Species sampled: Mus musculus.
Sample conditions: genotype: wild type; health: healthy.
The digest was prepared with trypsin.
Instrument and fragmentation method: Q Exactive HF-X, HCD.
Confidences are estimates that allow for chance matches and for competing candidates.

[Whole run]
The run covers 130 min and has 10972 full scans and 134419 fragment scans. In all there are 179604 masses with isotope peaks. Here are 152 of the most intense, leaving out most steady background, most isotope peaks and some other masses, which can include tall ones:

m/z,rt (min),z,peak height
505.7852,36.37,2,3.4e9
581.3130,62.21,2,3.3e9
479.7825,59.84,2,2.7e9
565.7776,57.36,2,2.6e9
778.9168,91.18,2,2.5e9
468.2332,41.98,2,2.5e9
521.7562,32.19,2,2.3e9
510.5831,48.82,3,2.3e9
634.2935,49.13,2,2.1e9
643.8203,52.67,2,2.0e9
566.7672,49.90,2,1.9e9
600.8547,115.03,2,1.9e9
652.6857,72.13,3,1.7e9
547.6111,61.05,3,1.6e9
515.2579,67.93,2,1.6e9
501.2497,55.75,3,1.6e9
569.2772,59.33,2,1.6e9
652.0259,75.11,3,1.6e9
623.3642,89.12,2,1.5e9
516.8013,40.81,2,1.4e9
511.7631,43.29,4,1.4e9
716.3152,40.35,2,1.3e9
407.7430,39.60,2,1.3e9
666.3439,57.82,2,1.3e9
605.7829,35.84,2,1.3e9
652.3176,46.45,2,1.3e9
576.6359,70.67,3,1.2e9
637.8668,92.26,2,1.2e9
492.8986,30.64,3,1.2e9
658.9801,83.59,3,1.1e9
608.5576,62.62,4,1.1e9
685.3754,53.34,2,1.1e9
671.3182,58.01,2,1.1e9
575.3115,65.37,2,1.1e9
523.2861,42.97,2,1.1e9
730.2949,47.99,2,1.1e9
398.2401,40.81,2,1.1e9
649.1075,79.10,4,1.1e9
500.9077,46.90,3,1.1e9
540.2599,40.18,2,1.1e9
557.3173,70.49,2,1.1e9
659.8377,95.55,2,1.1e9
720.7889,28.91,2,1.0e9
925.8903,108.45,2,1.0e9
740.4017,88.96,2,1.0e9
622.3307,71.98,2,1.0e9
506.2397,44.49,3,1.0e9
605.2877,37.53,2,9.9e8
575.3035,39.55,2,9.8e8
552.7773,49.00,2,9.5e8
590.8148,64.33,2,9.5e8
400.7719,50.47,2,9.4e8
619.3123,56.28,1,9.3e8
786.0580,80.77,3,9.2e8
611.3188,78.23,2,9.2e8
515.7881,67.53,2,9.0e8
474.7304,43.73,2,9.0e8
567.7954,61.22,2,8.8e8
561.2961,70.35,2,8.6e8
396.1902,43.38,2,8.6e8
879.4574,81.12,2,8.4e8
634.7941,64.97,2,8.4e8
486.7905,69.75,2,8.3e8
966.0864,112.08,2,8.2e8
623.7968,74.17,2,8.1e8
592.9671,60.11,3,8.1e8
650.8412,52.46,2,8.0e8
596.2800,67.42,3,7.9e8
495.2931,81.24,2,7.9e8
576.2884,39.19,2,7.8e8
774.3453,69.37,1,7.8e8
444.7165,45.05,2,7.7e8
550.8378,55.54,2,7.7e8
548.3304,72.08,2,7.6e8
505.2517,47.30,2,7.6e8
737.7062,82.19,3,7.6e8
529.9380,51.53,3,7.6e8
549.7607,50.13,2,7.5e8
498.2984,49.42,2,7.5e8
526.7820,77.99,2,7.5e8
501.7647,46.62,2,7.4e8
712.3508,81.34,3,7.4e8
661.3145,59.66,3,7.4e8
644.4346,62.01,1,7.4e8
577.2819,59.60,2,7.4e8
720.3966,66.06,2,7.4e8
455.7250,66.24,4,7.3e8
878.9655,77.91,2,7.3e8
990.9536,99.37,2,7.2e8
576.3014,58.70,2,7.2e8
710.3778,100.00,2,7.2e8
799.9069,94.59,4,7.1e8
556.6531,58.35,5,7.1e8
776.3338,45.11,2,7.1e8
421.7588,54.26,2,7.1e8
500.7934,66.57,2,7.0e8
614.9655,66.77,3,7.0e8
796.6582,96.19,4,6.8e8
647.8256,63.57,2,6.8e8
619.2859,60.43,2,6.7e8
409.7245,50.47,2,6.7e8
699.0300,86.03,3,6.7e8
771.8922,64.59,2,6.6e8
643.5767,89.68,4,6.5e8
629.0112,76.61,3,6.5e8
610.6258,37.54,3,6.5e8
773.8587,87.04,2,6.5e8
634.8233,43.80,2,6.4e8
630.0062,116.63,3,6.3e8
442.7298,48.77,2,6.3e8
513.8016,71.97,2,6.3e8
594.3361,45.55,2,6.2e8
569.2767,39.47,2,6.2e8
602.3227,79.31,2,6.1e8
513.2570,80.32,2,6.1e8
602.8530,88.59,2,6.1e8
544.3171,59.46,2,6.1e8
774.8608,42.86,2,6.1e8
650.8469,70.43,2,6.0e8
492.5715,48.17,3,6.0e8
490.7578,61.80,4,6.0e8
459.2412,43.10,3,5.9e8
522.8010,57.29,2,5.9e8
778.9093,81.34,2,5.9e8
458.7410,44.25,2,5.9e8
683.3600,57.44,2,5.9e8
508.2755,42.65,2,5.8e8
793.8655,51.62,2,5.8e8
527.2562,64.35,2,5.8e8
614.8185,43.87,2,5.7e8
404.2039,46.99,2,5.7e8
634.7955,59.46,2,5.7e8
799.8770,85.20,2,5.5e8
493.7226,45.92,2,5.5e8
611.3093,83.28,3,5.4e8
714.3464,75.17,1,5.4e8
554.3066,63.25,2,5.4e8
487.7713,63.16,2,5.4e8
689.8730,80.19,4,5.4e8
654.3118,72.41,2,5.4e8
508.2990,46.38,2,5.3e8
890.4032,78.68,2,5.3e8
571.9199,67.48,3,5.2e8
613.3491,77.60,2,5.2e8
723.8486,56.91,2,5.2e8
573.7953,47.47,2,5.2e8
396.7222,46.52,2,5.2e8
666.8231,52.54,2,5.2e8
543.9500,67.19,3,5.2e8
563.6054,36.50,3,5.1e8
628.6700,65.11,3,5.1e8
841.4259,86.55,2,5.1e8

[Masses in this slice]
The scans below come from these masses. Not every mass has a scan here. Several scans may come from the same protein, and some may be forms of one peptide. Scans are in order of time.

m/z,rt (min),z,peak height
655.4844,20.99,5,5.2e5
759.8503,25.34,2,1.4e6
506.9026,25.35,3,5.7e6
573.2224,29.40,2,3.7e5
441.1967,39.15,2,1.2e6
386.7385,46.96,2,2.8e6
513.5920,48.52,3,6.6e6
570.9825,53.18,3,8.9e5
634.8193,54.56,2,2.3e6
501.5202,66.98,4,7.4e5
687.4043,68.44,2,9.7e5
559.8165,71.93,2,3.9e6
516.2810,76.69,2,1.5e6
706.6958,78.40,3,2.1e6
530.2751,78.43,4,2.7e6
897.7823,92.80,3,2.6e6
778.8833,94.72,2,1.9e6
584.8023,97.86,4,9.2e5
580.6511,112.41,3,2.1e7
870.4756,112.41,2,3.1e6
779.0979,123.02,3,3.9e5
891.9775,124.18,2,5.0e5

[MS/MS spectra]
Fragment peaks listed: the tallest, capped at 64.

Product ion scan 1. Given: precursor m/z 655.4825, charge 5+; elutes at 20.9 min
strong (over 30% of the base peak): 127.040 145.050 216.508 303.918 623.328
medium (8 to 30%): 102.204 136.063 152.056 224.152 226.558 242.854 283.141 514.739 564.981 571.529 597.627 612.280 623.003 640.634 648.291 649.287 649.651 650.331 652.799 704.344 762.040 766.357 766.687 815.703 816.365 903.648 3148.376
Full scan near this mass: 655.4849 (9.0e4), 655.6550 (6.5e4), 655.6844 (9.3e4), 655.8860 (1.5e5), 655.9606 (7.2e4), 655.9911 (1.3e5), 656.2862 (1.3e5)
Annotation: no ion series assigned
Ranked matches: unknown

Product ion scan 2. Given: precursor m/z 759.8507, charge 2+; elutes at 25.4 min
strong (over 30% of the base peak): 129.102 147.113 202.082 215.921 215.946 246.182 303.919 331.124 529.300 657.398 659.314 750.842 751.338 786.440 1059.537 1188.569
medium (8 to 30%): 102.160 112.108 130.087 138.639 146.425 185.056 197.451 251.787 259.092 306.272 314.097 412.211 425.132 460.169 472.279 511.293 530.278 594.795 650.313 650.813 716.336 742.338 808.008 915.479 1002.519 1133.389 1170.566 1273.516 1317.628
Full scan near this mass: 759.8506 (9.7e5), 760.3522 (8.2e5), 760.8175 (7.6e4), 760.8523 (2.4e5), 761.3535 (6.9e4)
Annotation:
ion	m/z
y1 +K	147.113
y2 +V	246.182
y4 +PE	472.279
y5 +G	529.300
y6 +K	657.398
y7 +E	786.440
y8 +E	915.479
y9 +S	1002.519
y10 +G	1059.537
y10²⁺	530.278
y11 +E	1188.569
y11²⁺	594.795
y12 +E	1317.628
y12²⁺	659.314
y13²⁺ +N	716.336
b2 +SN	202.082
b3 +E	331.124
b4 +E	460.169
b12	1273.516
y1-H2O	129.102
y1-NH3	130.087
y5-H2O	511.293
y11-H2O	1170.566
y12-H2O²⁺	650.313
b2-NH3	185.056
b3-NH3	314.097
parent-H2O²⁺	750.842
parent-NH3²⁺	751.338
int(EE)	259.092
y12-H2O²⁺ 13C	650.813
Ranked matches:
1. SNEEGSEEKGPEVK	very strong, 99%
From: 14-3-3 protein sigma (Sfn, O70456)

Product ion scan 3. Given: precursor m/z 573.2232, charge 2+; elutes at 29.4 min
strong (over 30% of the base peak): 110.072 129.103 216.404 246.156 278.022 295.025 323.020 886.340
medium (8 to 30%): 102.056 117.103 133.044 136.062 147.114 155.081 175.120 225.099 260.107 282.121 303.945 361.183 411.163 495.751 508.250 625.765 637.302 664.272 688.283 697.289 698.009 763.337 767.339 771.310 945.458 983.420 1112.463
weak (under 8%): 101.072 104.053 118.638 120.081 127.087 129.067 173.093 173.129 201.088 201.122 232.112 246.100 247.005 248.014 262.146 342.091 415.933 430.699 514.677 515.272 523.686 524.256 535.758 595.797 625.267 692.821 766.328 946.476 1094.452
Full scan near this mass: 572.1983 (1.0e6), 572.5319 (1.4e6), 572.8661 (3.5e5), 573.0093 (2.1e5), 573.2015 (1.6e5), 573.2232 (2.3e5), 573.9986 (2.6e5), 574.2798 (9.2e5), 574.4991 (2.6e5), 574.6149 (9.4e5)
Annotation:
ion	m/z
y1 +R	175.120
y2 +A	246.156
y3 +D	361.183
y6 +SC[+57.0215]Y	771.310
y7 +D	886.340
y8²⁺ +C[+57.0215]	523.686
b2 +VC[+57.0215]	260.107
y8-H2O²⁺	514.677
a2	232.112
immonium C(cam)	133.044
Ranked matches:
1. VC[+57.0215]DSC[+57.0215]YDAR	very strong, 99%
From: Zinc finger FYVE domain-containing protein 1 (Zfyve1, Q810J8)

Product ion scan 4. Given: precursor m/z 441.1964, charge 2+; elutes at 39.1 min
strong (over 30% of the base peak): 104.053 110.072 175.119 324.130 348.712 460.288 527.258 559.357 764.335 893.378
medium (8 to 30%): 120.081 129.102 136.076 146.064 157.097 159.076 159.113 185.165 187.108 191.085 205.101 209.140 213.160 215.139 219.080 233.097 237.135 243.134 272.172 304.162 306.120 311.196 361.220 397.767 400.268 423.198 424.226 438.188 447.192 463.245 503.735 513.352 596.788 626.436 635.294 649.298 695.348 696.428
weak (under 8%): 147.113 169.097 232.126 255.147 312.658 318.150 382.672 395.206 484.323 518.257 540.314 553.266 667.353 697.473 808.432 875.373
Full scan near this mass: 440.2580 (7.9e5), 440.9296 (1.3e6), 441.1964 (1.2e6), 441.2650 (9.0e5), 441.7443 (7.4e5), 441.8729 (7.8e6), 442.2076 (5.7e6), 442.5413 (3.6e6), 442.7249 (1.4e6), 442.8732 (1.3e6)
Annotation:
ion	m/z
y1 +R	175.119
y2 +E	304.162
y4 +VD	518.257
y5 +M	649.298
b2 +TM	233.097
a2	205.101
immonium M	104.053
Ranked matches:
1. TMMVDER	strong, 90%
From: Ras association (RalGDS/AF-6) and pleckstrin homology domains 1 (Raph1, F2Z3U3)
Likely interfering peptide: RPGTDPALLKPR, 3+, precursor 440.93. Ions: y2 272.172, y3 400.268, y4 513.352, b5 527.258, y5 626.436, b7 695.348, y6 697.473, b8 808.432

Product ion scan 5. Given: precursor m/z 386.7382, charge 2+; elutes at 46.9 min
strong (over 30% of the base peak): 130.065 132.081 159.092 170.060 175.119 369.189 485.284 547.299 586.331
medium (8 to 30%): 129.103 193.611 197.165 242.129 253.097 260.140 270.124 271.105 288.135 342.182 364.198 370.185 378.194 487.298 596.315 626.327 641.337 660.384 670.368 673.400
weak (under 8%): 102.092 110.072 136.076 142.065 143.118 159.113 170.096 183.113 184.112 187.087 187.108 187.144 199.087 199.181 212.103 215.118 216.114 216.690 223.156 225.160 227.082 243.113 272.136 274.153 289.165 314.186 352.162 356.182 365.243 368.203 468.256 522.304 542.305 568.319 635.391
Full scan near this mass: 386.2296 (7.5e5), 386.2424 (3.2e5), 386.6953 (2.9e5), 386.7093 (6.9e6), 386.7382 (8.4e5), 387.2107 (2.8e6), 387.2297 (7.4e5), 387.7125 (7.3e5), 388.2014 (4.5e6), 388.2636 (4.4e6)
Annotation:
ion	m/z
y1 +R	175.119
y4 +AQL	487.298
y6 +SV	673.400
b2 +VS	187.108
a2	159.113
Ranked matches:
1. VSVAQLR	strong, 90%
From: Supervillin (Svil, Q8K4L3)

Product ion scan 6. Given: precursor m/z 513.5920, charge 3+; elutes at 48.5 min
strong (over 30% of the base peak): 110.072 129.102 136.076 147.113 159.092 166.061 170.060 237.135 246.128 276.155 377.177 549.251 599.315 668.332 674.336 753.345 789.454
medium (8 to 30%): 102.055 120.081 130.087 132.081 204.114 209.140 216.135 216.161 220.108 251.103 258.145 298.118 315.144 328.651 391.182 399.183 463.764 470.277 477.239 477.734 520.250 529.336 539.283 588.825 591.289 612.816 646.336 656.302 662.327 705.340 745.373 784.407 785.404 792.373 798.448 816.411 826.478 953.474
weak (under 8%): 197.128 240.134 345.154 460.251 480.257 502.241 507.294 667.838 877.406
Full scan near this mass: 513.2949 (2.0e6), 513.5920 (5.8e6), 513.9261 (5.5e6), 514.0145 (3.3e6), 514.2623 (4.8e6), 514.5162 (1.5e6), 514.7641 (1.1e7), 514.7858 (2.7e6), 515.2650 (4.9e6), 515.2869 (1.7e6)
Annotation:
ion	m/z
y1 +K	147.113
y2 +E	276.155
y3 +D	391.182
y6 +PSV	674.336
y7 +A	745.373
y8 +A	816.411
y9 +H	953.474
y9²⁺	477.239
y12²⁺ +ATV	612.816
b2 +WQ	315.144
y1-H2O	129.102
y1-NH3	130.087
y2-H2O	258.145
y13-H2O²⁺	667.838
y13-NH3²⁺	668.332
b2-NH3	298.118
b6-H2O	705.340
int(AAP)	240.134
immonium E	102.055
immonium H	110.072
immonium W	159.092
Ranked matches:
1. WQATVHAAPSVDEK	very strong, 99%
From: Large ribosomal subunit protein mL65 (Mrps30, Q9D0G0)

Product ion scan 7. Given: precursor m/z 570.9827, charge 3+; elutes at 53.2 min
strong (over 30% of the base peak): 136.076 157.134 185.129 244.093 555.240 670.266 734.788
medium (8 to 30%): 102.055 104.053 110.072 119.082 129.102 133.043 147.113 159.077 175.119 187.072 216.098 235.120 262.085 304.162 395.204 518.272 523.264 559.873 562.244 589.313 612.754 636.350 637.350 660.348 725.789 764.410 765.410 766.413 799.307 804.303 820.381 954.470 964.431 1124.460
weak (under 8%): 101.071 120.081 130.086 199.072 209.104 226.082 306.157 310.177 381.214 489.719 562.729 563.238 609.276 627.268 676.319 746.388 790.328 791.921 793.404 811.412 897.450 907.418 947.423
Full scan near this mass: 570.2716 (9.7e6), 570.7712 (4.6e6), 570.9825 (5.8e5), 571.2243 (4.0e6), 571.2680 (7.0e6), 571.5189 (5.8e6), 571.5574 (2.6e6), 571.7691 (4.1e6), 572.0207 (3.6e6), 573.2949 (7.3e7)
Annotation:
ion	m/z
y1 +R	175.119
y7	746.388
y14²⁺	791.921
immonium Q	101.071
immonium H	110.072
immonium Y	136.076
Ranked matches:
1. KYVVHPQISALNADR	weak, 60%
From: Large ribosomal subunit protein mL65 (Mrps30, Q9D0G0), if the peptide is right
Likely interfering peptide: DAGMQLQGYR, 2+, precursor 569.77. Ions: b2 187.072, b3 244.093, y3 395.204, y4 523.264, y5 636.350, y6 764.410

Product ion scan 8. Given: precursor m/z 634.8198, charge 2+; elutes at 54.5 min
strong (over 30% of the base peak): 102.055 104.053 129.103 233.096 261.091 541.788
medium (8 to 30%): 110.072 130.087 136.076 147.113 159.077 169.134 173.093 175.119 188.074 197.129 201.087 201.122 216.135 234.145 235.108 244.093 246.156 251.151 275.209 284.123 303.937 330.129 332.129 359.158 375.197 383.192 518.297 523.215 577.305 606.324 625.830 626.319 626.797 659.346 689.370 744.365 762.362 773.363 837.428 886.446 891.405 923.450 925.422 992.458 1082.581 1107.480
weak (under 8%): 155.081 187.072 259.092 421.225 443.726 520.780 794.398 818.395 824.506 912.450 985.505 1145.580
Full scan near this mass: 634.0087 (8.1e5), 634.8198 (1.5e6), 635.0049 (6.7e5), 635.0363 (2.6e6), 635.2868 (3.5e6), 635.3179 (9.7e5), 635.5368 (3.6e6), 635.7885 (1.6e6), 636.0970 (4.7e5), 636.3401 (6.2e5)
Annotation:
ion	m/z
y1 +K	147.113
y2 +S	234.145
y4 +C[+57.0215]E	523.215
y6 +HI	773.363
y7 +L	886.446
y7²⁺	443.726
y8 +V	985.505
y9²⁺ +P	541.788
y10²⁺ +A	577.305
b2 +DA	187.072
b3 +P	284.123
b4 +V	383.192
y1-H2O	129.103
y1-NH3	130.087
y2-H2O	216.135
a2	159.077
immonium E	102.055
immonium H	110.072
Ranked matches:
1. DAPVLHIC[+57.0215]ESK	very strong, 99%
From: Supervillin (Svil, Q8K4L3)
Likely interfering peptide: MEAEEVKEQINEDTEEDGGEKK, 4+, precursor 635.03. Ions: b2 261.091, y2 275.209, b3 332.129, y5 518.297, y7 762.362, y8 891.405, y9 992.458, y10 1107.480

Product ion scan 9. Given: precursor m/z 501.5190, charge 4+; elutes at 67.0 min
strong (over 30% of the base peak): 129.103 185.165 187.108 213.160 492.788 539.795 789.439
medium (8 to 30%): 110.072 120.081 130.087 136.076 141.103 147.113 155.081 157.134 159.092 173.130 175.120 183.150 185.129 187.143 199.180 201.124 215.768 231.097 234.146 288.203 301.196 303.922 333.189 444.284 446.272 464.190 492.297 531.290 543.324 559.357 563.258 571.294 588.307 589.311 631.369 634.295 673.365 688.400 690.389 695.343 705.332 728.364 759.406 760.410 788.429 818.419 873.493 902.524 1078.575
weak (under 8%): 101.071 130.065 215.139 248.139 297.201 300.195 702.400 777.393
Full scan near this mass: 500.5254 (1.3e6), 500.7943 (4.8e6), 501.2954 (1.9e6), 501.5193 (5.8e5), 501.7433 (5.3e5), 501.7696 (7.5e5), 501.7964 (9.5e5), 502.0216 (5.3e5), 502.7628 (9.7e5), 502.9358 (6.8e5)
Annotation:
ion	m/z
y1 +R	175.120
y3 +TG	333.189
y4 +L	446.272
y5 +P	543.324
y6 +F	690.389
y10	1078.575
y10²⁺	539.795
y13²⁺ +GPL	673.365
b6	571.294
y10-NH3²⁺	531.290
immonium Q	101.071
immonium H	110.072
immonium F	120.081
Ranked matches:
1. RGASQASGPLPGPHFPLTGR	strong, 90%
From: Thyroid receptor-interacting protein 6 (Trip6, Q9Z1Y4)

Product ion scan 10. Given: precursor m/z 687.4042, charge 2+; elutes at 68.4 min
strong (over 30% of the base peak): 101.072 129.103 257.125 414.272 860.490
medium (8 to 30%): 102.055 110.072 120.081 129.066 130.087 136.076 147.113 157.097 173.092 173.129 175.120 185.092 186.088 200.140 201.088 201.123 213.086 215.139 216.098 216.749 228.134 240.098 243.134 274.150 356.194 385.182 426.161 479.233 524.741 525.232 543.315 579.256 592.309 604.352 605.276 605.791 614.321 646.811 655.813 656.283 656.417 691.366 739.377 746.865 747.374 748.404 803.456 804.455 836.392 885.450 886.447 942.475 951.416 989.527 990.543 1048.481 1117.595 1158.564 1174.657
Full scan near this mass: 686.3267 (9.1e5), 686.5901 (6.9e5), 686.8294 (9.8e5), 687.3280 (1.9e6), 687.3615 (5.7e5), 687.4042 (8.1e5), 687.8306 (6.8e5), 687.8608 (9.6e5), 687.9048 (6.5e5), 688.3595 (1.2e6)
Annotation:
ion	m/z
y1 +K	147.113
y11	1174.657
b2 +AK	200.140
y1-H2O	129.103
y1-NH3	130.087
y10-H2O²⁺	543.315
immonium Q	101.072
immonium E	102.055
Ranked matches:
1. AKASELATLIQTK	weak, 60%
From: Supervillin (Svil, Q8K4L3), if the peptide is right
Likely interfering peptide: AGQQEGFLEPGLK, 2+, precursor 687.36. Ions: b2 129.066, b3 257.125, b4 385.182, y4 414.272, y8 860.490, y9 989.527, y10 1117.595

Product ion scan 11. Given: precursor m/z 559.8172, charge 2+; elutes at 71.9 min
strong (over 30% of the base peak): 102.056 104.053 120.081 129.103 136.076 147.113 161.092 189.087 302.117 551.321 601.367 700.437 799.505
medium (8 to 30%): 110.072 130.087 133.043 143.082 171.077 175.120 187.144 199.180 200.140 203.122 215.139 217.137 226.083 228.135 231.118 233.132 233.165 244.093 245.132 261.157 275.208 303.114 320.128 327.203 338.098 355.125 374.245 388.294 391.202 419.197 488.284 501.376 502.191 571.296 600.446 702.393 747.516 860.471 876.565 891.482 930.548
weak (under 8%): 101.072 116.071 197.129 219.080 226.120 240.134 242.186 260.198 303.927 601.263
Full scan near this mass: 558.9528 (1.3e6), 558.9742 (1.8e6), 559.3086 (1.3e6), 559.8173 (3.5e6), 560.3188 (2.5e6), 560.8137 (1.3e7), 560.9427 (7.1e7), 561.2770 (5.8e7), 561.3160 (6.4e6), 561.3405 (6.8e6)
Annotation:
ion	m/z
y1 +K	147.113
y2 +N	261.157
y4 +NI	488.284
y5 +L	601.367
y6 +V	700.437
y7 +V	799.505
y8 +M	930.548
b2 +TS	189.087
b3 +M	320.128
b4 +V	419.197
y1-H2O	129.103
y1-NH3	130.087
b2-H2O	171.077
b3-H2O	302.117
a2	161.092
a4	391.202
int(VLN)	327.203
immonium M	104.053
Ranked matches:
1. TSMVVLNINK	very strong, 99%
From: Supervillin (Svil, Q8K4L3)

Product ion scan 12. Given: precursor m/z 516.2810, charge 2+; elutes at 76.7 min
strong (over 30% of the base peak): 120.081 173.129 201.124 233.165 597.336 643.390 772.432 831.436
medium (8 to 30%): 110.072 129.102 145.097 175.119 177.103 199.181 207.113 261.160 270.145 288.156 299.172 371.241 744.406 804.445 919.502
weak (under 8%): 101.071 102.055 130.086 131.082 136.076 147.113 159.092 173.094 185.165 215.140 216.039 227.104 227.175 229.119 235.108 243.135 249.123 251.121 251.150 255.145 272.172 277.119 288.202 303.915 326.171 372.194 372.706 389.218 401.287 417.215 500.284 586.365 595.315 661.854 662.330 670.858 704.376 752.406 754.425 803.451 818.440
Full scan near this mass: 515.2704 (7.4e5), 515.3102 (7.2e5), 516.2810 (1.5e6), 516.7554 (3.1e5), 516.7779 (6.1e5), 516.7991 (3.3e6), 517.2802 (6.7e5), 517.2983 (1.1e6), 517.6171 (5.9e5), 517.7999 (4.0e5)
Annotation:
ion	m/z
y1 +R	175.119
y2 +P	272.172
y3 +V	371.241
y4 +E	500.284
y5 +P	597.336
y5²⁺	299.172
y6 +F	744.406
y6²⁺	372.706
y7 +S	831.436
b2 +SI	201.124
b3 +S	288.156
y2-NH3	255.145
b3-H2O	270.145
b4-H2O	417.215
a2	173.129
int(SF-CO)	207.113
int(PE)	227.104
int(EV)	229.119
int(SF)	235.108
int(PEV)	326.171
immonium E	102.055
immonium F	120.081
Ranked matches:
1. SISFPEVPR	very strong, 99%
From: Supervillin (Svil, Q8K4L3)

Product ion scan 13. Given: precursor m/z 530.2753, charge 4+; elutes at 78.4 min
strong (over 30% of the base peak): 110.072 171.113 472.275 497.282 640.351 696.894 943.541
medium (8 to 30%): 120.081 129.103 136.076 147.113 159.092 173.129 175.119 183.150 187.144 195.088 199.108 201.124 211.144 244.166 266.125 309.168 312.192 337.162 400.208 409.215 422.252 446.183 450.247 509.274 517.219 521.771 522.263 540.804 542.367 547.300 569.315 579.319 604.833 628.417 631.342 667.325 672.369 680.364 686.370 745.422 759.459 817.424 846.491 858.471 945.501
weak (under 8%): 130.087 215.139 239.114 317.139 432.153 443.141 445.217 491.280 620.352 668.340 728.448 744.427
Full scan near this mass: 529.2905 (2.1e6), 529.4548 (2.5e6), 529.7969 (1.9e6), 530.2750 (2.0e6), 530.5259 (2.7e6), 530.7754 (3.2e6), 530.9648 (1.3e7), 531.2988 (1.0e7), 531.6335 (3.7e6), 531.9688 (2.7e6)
Annotation:
ion	m/z
y1 +K	147.113
y2 +P	244.166
y5 +GKI	542.367
y6 +W	728.448
y11²⁺	667.325
y11³⁺	445.217
b2 +LT	215.139
b6	686.370
y1-H2O	129.103
y1-NH3	130.087
a2	187.144
immonium Y	136.076
immonium W	159.092
Ranked matches:
1. LTDDKLVPDDDYWGKIPK	strong, 90%
From: Supervillin (Svil, Q8K4L3)
Likely interfering peptide: TPIAAGHPSMNLLLR, 3+, precursor 530.97. Ions: y1 175.119, b2 199.108, b3 312.192, y5 628.417, y6 759.459, y7 846.491, y8 943.541

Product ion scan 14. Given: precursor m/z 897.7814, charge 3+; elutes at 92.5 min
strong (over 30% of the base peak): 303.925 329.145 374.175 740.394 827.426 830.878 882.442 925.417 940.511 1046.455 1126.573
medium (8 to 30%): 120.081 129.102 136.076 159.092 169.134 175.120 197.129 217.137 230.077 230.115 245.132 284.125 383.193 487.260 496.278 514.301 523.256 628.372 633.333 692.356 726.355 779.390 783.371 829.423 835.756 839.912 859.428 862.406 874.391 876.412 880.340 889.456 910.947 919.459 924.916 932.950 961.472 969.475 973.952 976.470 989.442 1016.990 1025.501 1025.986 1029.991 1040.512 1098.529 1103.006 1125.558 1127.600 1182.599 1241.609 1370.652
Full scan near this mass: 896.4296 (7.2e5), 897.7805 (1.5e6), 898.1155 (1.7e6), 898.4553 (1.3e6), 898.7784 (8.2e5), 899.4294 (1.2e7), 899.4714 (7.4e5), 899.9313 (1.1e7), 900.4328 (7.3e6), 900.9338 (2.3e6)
Annotation:
ion	m/z
y1 +R	175.120
y4 +PLE	514.301
y6 +PE	740.394
y7 +S	827.426
y8 +L	940.511
y9 +W	1126.573
y10 +D	1241.609
y11 +E	1370.652
y17²⁺	1029.991
y18²⁺ +H	1098.529
y21³⁺ +PVL	835.756
y22³⁺ +A	859.428
b3 +DAP	284.125
b4 +V	383.193
b5 +L	496.278
b6 +H	633.333
b14²⁺	783.371
b15²⁺ +W	876.412
b16²⁺ +L	932.950
b17²⁺ +S	976.470
immonium W	159.092
Ranked matches:
1. DAPVLHIC[+57.0215]ESKAEDWLSPEPLER	strong, 90%
From: Supervillin (Svil, Q8K4L3)
Likely interfering peptide: LMELLNETSPSSQETHDSPFC[+57.0215]LR, 3+, precursor 897.75. Ions: b2 245.132, b3 374.175, b4 487.260, y5 692.356, y6 779.390

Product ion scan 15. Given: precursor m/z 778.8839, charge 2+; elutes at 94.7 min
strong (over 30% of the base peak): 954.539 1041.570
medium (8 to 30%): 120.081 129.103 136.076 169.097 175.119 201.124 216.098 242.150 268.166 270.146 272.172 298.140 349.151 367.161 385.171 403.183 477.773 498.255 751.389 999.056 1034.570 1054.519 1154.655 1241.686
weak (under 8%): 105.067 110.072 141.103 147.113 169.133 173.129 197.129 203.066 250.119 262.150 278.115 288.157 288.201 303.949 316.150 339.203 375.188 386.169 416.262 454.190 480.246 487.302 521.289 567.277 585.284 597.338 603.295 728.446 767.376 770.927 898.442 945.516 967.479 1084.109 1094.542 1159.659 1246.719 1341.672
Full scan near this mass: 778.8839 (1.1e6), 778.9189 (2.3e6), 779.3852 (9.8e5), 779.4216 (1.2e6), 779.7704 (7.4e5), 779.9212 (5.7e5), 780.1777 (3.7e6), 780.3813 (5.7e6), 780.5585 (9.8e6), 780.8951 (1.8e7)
Annotation:
ion	m/z
y1 +K	147.113
y6	767.376
y8 +SI	967.479
y9 +S	1054.519
y12 +STV	1341.672
b2 +SQ	216.098
y1-H2O	129.103
b4-H2O	386.169
immonium F	120.081
Ranked matches:
1. SQSTVSSIFSEAWK	strong, 90%
From: Ras association (RalGDS/AF-6) and pleckstrin homology domains 1 (Raph1, F2Z3U3)
Likely interfering peptide: DSISLSPEQLAQLR, 2+, precursor 778.92. Ions: y1 175.119, b2 203.066, y2 288.201, b3 316.150, b4 403.183, y3 416.262, y4 487.302, b6 603.295, y6 728.446, y8 954.539, y9 1041.570, y10 1154.655, y11 1241.686

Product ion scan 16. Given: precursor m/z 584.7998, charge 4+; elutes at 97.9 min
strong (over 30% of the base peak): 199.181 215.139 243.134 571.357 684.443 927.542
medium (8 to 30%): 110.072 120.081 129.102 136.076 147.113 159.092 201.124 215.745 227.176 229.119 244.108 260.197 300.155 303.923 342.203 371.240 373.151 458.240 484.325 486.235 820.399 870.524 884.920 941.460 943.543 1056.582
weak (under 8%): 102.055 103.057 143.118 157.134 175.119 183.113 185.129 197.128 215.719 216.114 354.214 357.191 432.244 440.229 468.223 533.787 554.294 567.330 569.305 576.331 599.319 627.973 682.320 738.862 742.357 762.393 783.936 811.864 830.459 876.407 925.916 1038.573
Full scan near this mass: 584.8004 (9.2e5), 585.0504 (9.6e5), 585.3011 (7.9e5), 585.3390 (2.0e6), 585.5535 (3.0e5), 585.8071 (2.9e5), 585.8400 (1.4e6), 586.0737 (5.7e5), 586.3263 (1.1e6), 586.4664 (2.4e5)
Annotation:
ion	m/z
y1 +K	147.113
y2 +I	260.197
y4 +GD	432.244
y5 +H	569.305
y11²⁺	682.320
y12²⁺ +I	738.862
y13²⁺ +Y	820.399
y14²⁺ +E	884.920
y15²⁺ +L	941.460
y15³⁺	627.973
b2 +IL	227.176
b3 +D	342.203
y1-H2O	129.102
y14-NH3²⁺	876.407
a2	199.181
immonium E	102.055
immonium H	110.072
immonium Y	136.076
Ranked matches:
1. ILDILEYIHEHEYVHGDIK	strong, 90%
From: Serine/threonine-protein kinase VRK1 (Vrk1, Q80X41)
Likely interfering peptide: LEGWLSLPVR, 2+, precursor 585.34. Ions: y1 175.119, b2 243.134, b3 300.155, y3 371.240, y4 484.325, b4 486.235, y5 571.357, b5 599.319, y6 684.443, y7 870.524, y8 927.542, y9 1056.582

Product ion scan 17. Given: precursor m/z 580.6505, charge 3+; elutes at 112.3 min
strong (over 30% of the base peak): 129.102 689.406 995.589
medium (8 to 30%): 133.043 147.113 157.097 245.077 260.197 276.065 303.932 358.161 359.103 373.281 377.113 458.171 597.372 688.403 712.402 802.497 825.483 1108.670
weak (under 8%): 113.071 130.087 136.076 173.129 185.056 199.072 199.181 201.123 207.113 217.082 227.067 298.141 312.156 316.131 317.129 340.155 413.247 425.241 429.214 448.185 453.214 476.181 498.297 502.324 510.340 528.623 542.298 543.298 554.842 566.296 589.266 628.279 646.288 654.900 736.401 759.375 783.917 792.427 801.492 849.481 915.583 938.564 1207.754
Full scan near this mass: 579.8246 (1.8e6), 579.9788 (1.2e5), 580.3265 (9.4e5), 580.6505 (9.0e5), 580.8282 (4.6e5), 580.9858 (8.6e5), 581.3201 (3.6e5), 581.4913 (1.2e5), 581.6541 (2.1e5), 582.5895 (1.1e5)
Annotation:
ion	m/z
y1 +K	147.113
y2 +I	260.197
y3 +L	373.281
y4 +H	510.340
y5 +S	597.372
y6 +D	712.402
y7 +L	825.483
y7²⁺	413.247
y8 +L	938.564
y9 +G	995.589
y9²⁺	498.297
y10 +L	1108.670
y10²⁺	554.842
y11 +V	1207.754
y12²⁺ +T	654.900
y14²⁺ +C[+57.0215]D	792.427
y14³⁺	528.623
b2 +GV	157.097
b3 +C[+57.0215]	317.129
y1-NH3	130.087
y14-NH3²⁺	783.917
a2	129.102
int(TV-CO)	173.129
int(DT-H2O)	199.072
int(TV)	201.123
int(DT)	217.082
int(C[+57.0215]D)	276.065
int(C[+57.0215]DT-H2O)	359.103
int(C[+57.0215]DT)	377.113
int(VC[+57.0215]DT)	476.181
immonium C(cam)	133.043
Ranked matches:
1. GVC[+57.0215]DTVLGLLDSHLIK	very strong, 99%
From: 14-3-3 protein sigma (Sfn, O70456)
Likely interfering peptide: EDLIWEILK, 2+, precursor 579.83. Ions: b2 245.077, b3 358.161, y4 502.324, y5 688.403, y6 801.492

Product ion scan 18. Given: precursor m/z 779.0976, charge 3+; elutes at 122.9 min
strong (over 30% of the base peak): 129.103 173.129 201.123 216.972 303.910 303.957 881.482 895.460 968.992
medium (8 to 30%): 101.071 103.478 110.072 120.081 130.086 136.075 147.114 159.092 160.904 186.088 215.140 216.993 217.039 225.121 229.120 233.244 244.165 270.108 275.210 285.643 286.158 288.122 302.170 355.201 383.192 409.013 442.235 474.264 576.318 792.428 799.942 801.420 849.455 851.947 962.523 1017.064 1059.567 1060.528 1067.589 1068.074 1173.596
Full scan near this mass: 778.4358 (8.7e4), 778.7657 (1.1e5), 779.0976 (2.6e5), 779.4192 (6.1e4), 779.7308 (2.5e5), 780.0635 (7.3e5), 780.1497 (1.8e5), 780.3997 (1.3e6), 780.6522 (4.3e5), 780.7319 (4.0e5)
Annotation:
ion	m/z
y1 +K	147.114
y4 +AQQ	474.264
y8	962.523
y14²⁺	799.942
y15²⁺ +Y	881.482
y18²⁺ +GTL	1017.064
y19²⁺ +T	1067.589
b2 +SL	201.123
b3 +T	302.170
b8	849.455
y1-H2O	129.103
y1-NH3	130.086
y4-NH3²⁺	229.120
b5-H2O	442.235
a2	173.129
int(LT)	215.140
immonium Q	101.071
immonium H	110.072
immonium F	120.081
immonium Y	136.075
Ranked matches:
1. SLTGTLYLTATHLLFIDAQQK isolated at M+1	strong, 90%
From: Phosphatidylinositol-3,5-bisphosphate 3-phosphatase MTMR6 (Mtmr6, Q8VE11)

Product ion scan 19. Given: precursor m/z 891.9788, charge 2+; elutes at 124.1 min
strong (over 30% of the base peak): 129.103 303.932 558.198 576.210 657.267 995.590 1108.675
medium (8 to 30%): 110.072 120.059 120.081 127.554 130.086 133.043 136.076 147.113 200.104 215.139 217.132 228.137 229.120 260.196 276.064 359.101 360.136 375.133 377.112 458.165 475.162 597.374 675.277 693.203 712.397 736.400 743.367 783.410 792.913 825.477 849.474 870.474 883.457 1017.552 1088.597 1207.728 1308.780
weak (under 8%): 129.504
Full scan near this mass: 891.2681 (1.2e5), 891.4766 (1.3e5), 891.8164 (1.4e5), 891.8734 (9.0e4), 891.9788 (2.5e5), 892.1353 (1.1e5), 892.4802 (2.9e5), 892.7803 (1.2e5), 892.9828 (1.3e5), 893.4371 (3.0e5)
Relative to scan 17, this peptide measures about 43.01 Da heavier. Recurring here: that scan's y1, y2, y5, y6, y7, y9, y10 and y11. Moved by the same mass: that scan's b3 to 360.136.
Annotation:
ion	m/z
y1 +K	147.113
y2 +I	260.196
y5 +SHL	597.374
y6 +D	712.397
y7 +L	825.477
y9 +GL	995.590
y10 +L	1108.675
y11 +V	1207.728
y12 +T	1308.780
b2 +[+43.0058]-GV	200.104
b3 +C[+57.0215]	360.136
b4 +D	475.162
b5 +T	576.210
b6 +V	675.277
y1-H2O	129.103
y1-NH3	130.086
y14-H2O²⁺	783.410
b5-H2O	558.198
b6-H2O	657.267
parent-NH3²⁺	883.457
int(LD)	229.120
int(C[+57.0215]D)	276.064
int(C[+57.0215]DT-H2O)	359.101
int(VC[+57.0215]D)	375.133
int(C[+57.0215]DT)	377.112
immonium H	110.072
immonium C(cam)	133.043
Ranked matches:
1. [+43.0058]-GVC[+57.0215]DTVLGLLDSHLIK	strong, 90%
From: 14-3-3 protein sigma (Sfn, O70456)

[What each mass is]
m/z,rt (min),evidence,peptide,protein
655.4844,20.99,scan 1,no label,-
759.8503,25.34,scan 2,SNEEGSEEKGPEVK,Sfn
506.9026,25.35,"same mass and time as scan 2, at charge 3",SNEEGSEEKGPEVK,Sfn
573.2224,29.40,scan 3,VC[+57.0215]DSC[+57.0215]YDAR,Zfyve1
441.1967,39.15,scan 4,TMMVDER,Raph1
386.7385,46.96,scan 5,VSVAQLR,Svil
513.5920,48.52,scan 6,WQATVHAAPSVDEK,Mrps30
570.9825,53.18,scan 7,KYVVHPQISALNADR (uncertain),"Mrps30, if the peptide is right"
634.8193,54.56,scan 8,DAPVLHIC[+57.0215]ESK,Svil
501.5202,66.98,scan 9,RGASQASGPLPGPHFPLTGR,Trip6
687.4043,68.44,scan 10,AKASELATLIQTK (uncertain),"Svil, if the peptide is right"
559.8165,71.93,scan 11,TSMVVLNINK,Svil
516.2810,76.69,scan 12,SISFPEVPR,Svil
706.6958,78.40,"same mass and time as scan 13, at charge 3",LTDDKLVPDDDYWGKIPK,Svil
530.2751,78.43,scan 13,LTDDKLVPDDDYWGKIPK,Svil
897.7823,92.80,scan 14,DAPVLHIC[+57.0215]ESKAEDWLSPEPLER,Svil
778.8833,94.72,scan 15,SQSTVSSIFSEAWK,Raph1
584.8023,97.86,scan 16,ILDILEYIHEHEYVHGDIK,Vrk1
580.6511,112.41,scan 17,GVC[+57.0215]DTVLGLLDSHLIK,Sfn
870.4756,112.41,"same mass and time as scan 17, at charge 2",GVC[+57.0215]DTVLGLLDSHLIK,Sfn
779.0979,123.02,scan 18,SLTGTLYLTATHLLFIDAQQK isolated at M+1,Mtmr6
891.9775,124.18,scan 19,[+43.0058]-GVC[+57.0215]DTVLGLLDSHLIK,Sfn

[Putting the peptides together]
- Scans 2, 17 and 19: 2 peptides of 14-3-3 protein sigma (Sfn, O70456). These scans cover residues 69-82 and 94-109 of its 248 residues.
- Scans 4 and 15: 2 peptides of Ras association (RalGDS/AF-6) and pleckstrin homology domains 1 (Raph1, F2Z3U3). These scans cover residues 285-291 and 570-583 of its 1266 residues.
- Scans 5, 8, 11, 12, 13 and 14: 6 peptides of Supervillin (Svil, Q8K4L3). These scans cover residues 218-226, 396-418, 553-559, 1524-1541 and 1866-1875 of its 2170 residues. Scan 10 may belong here too.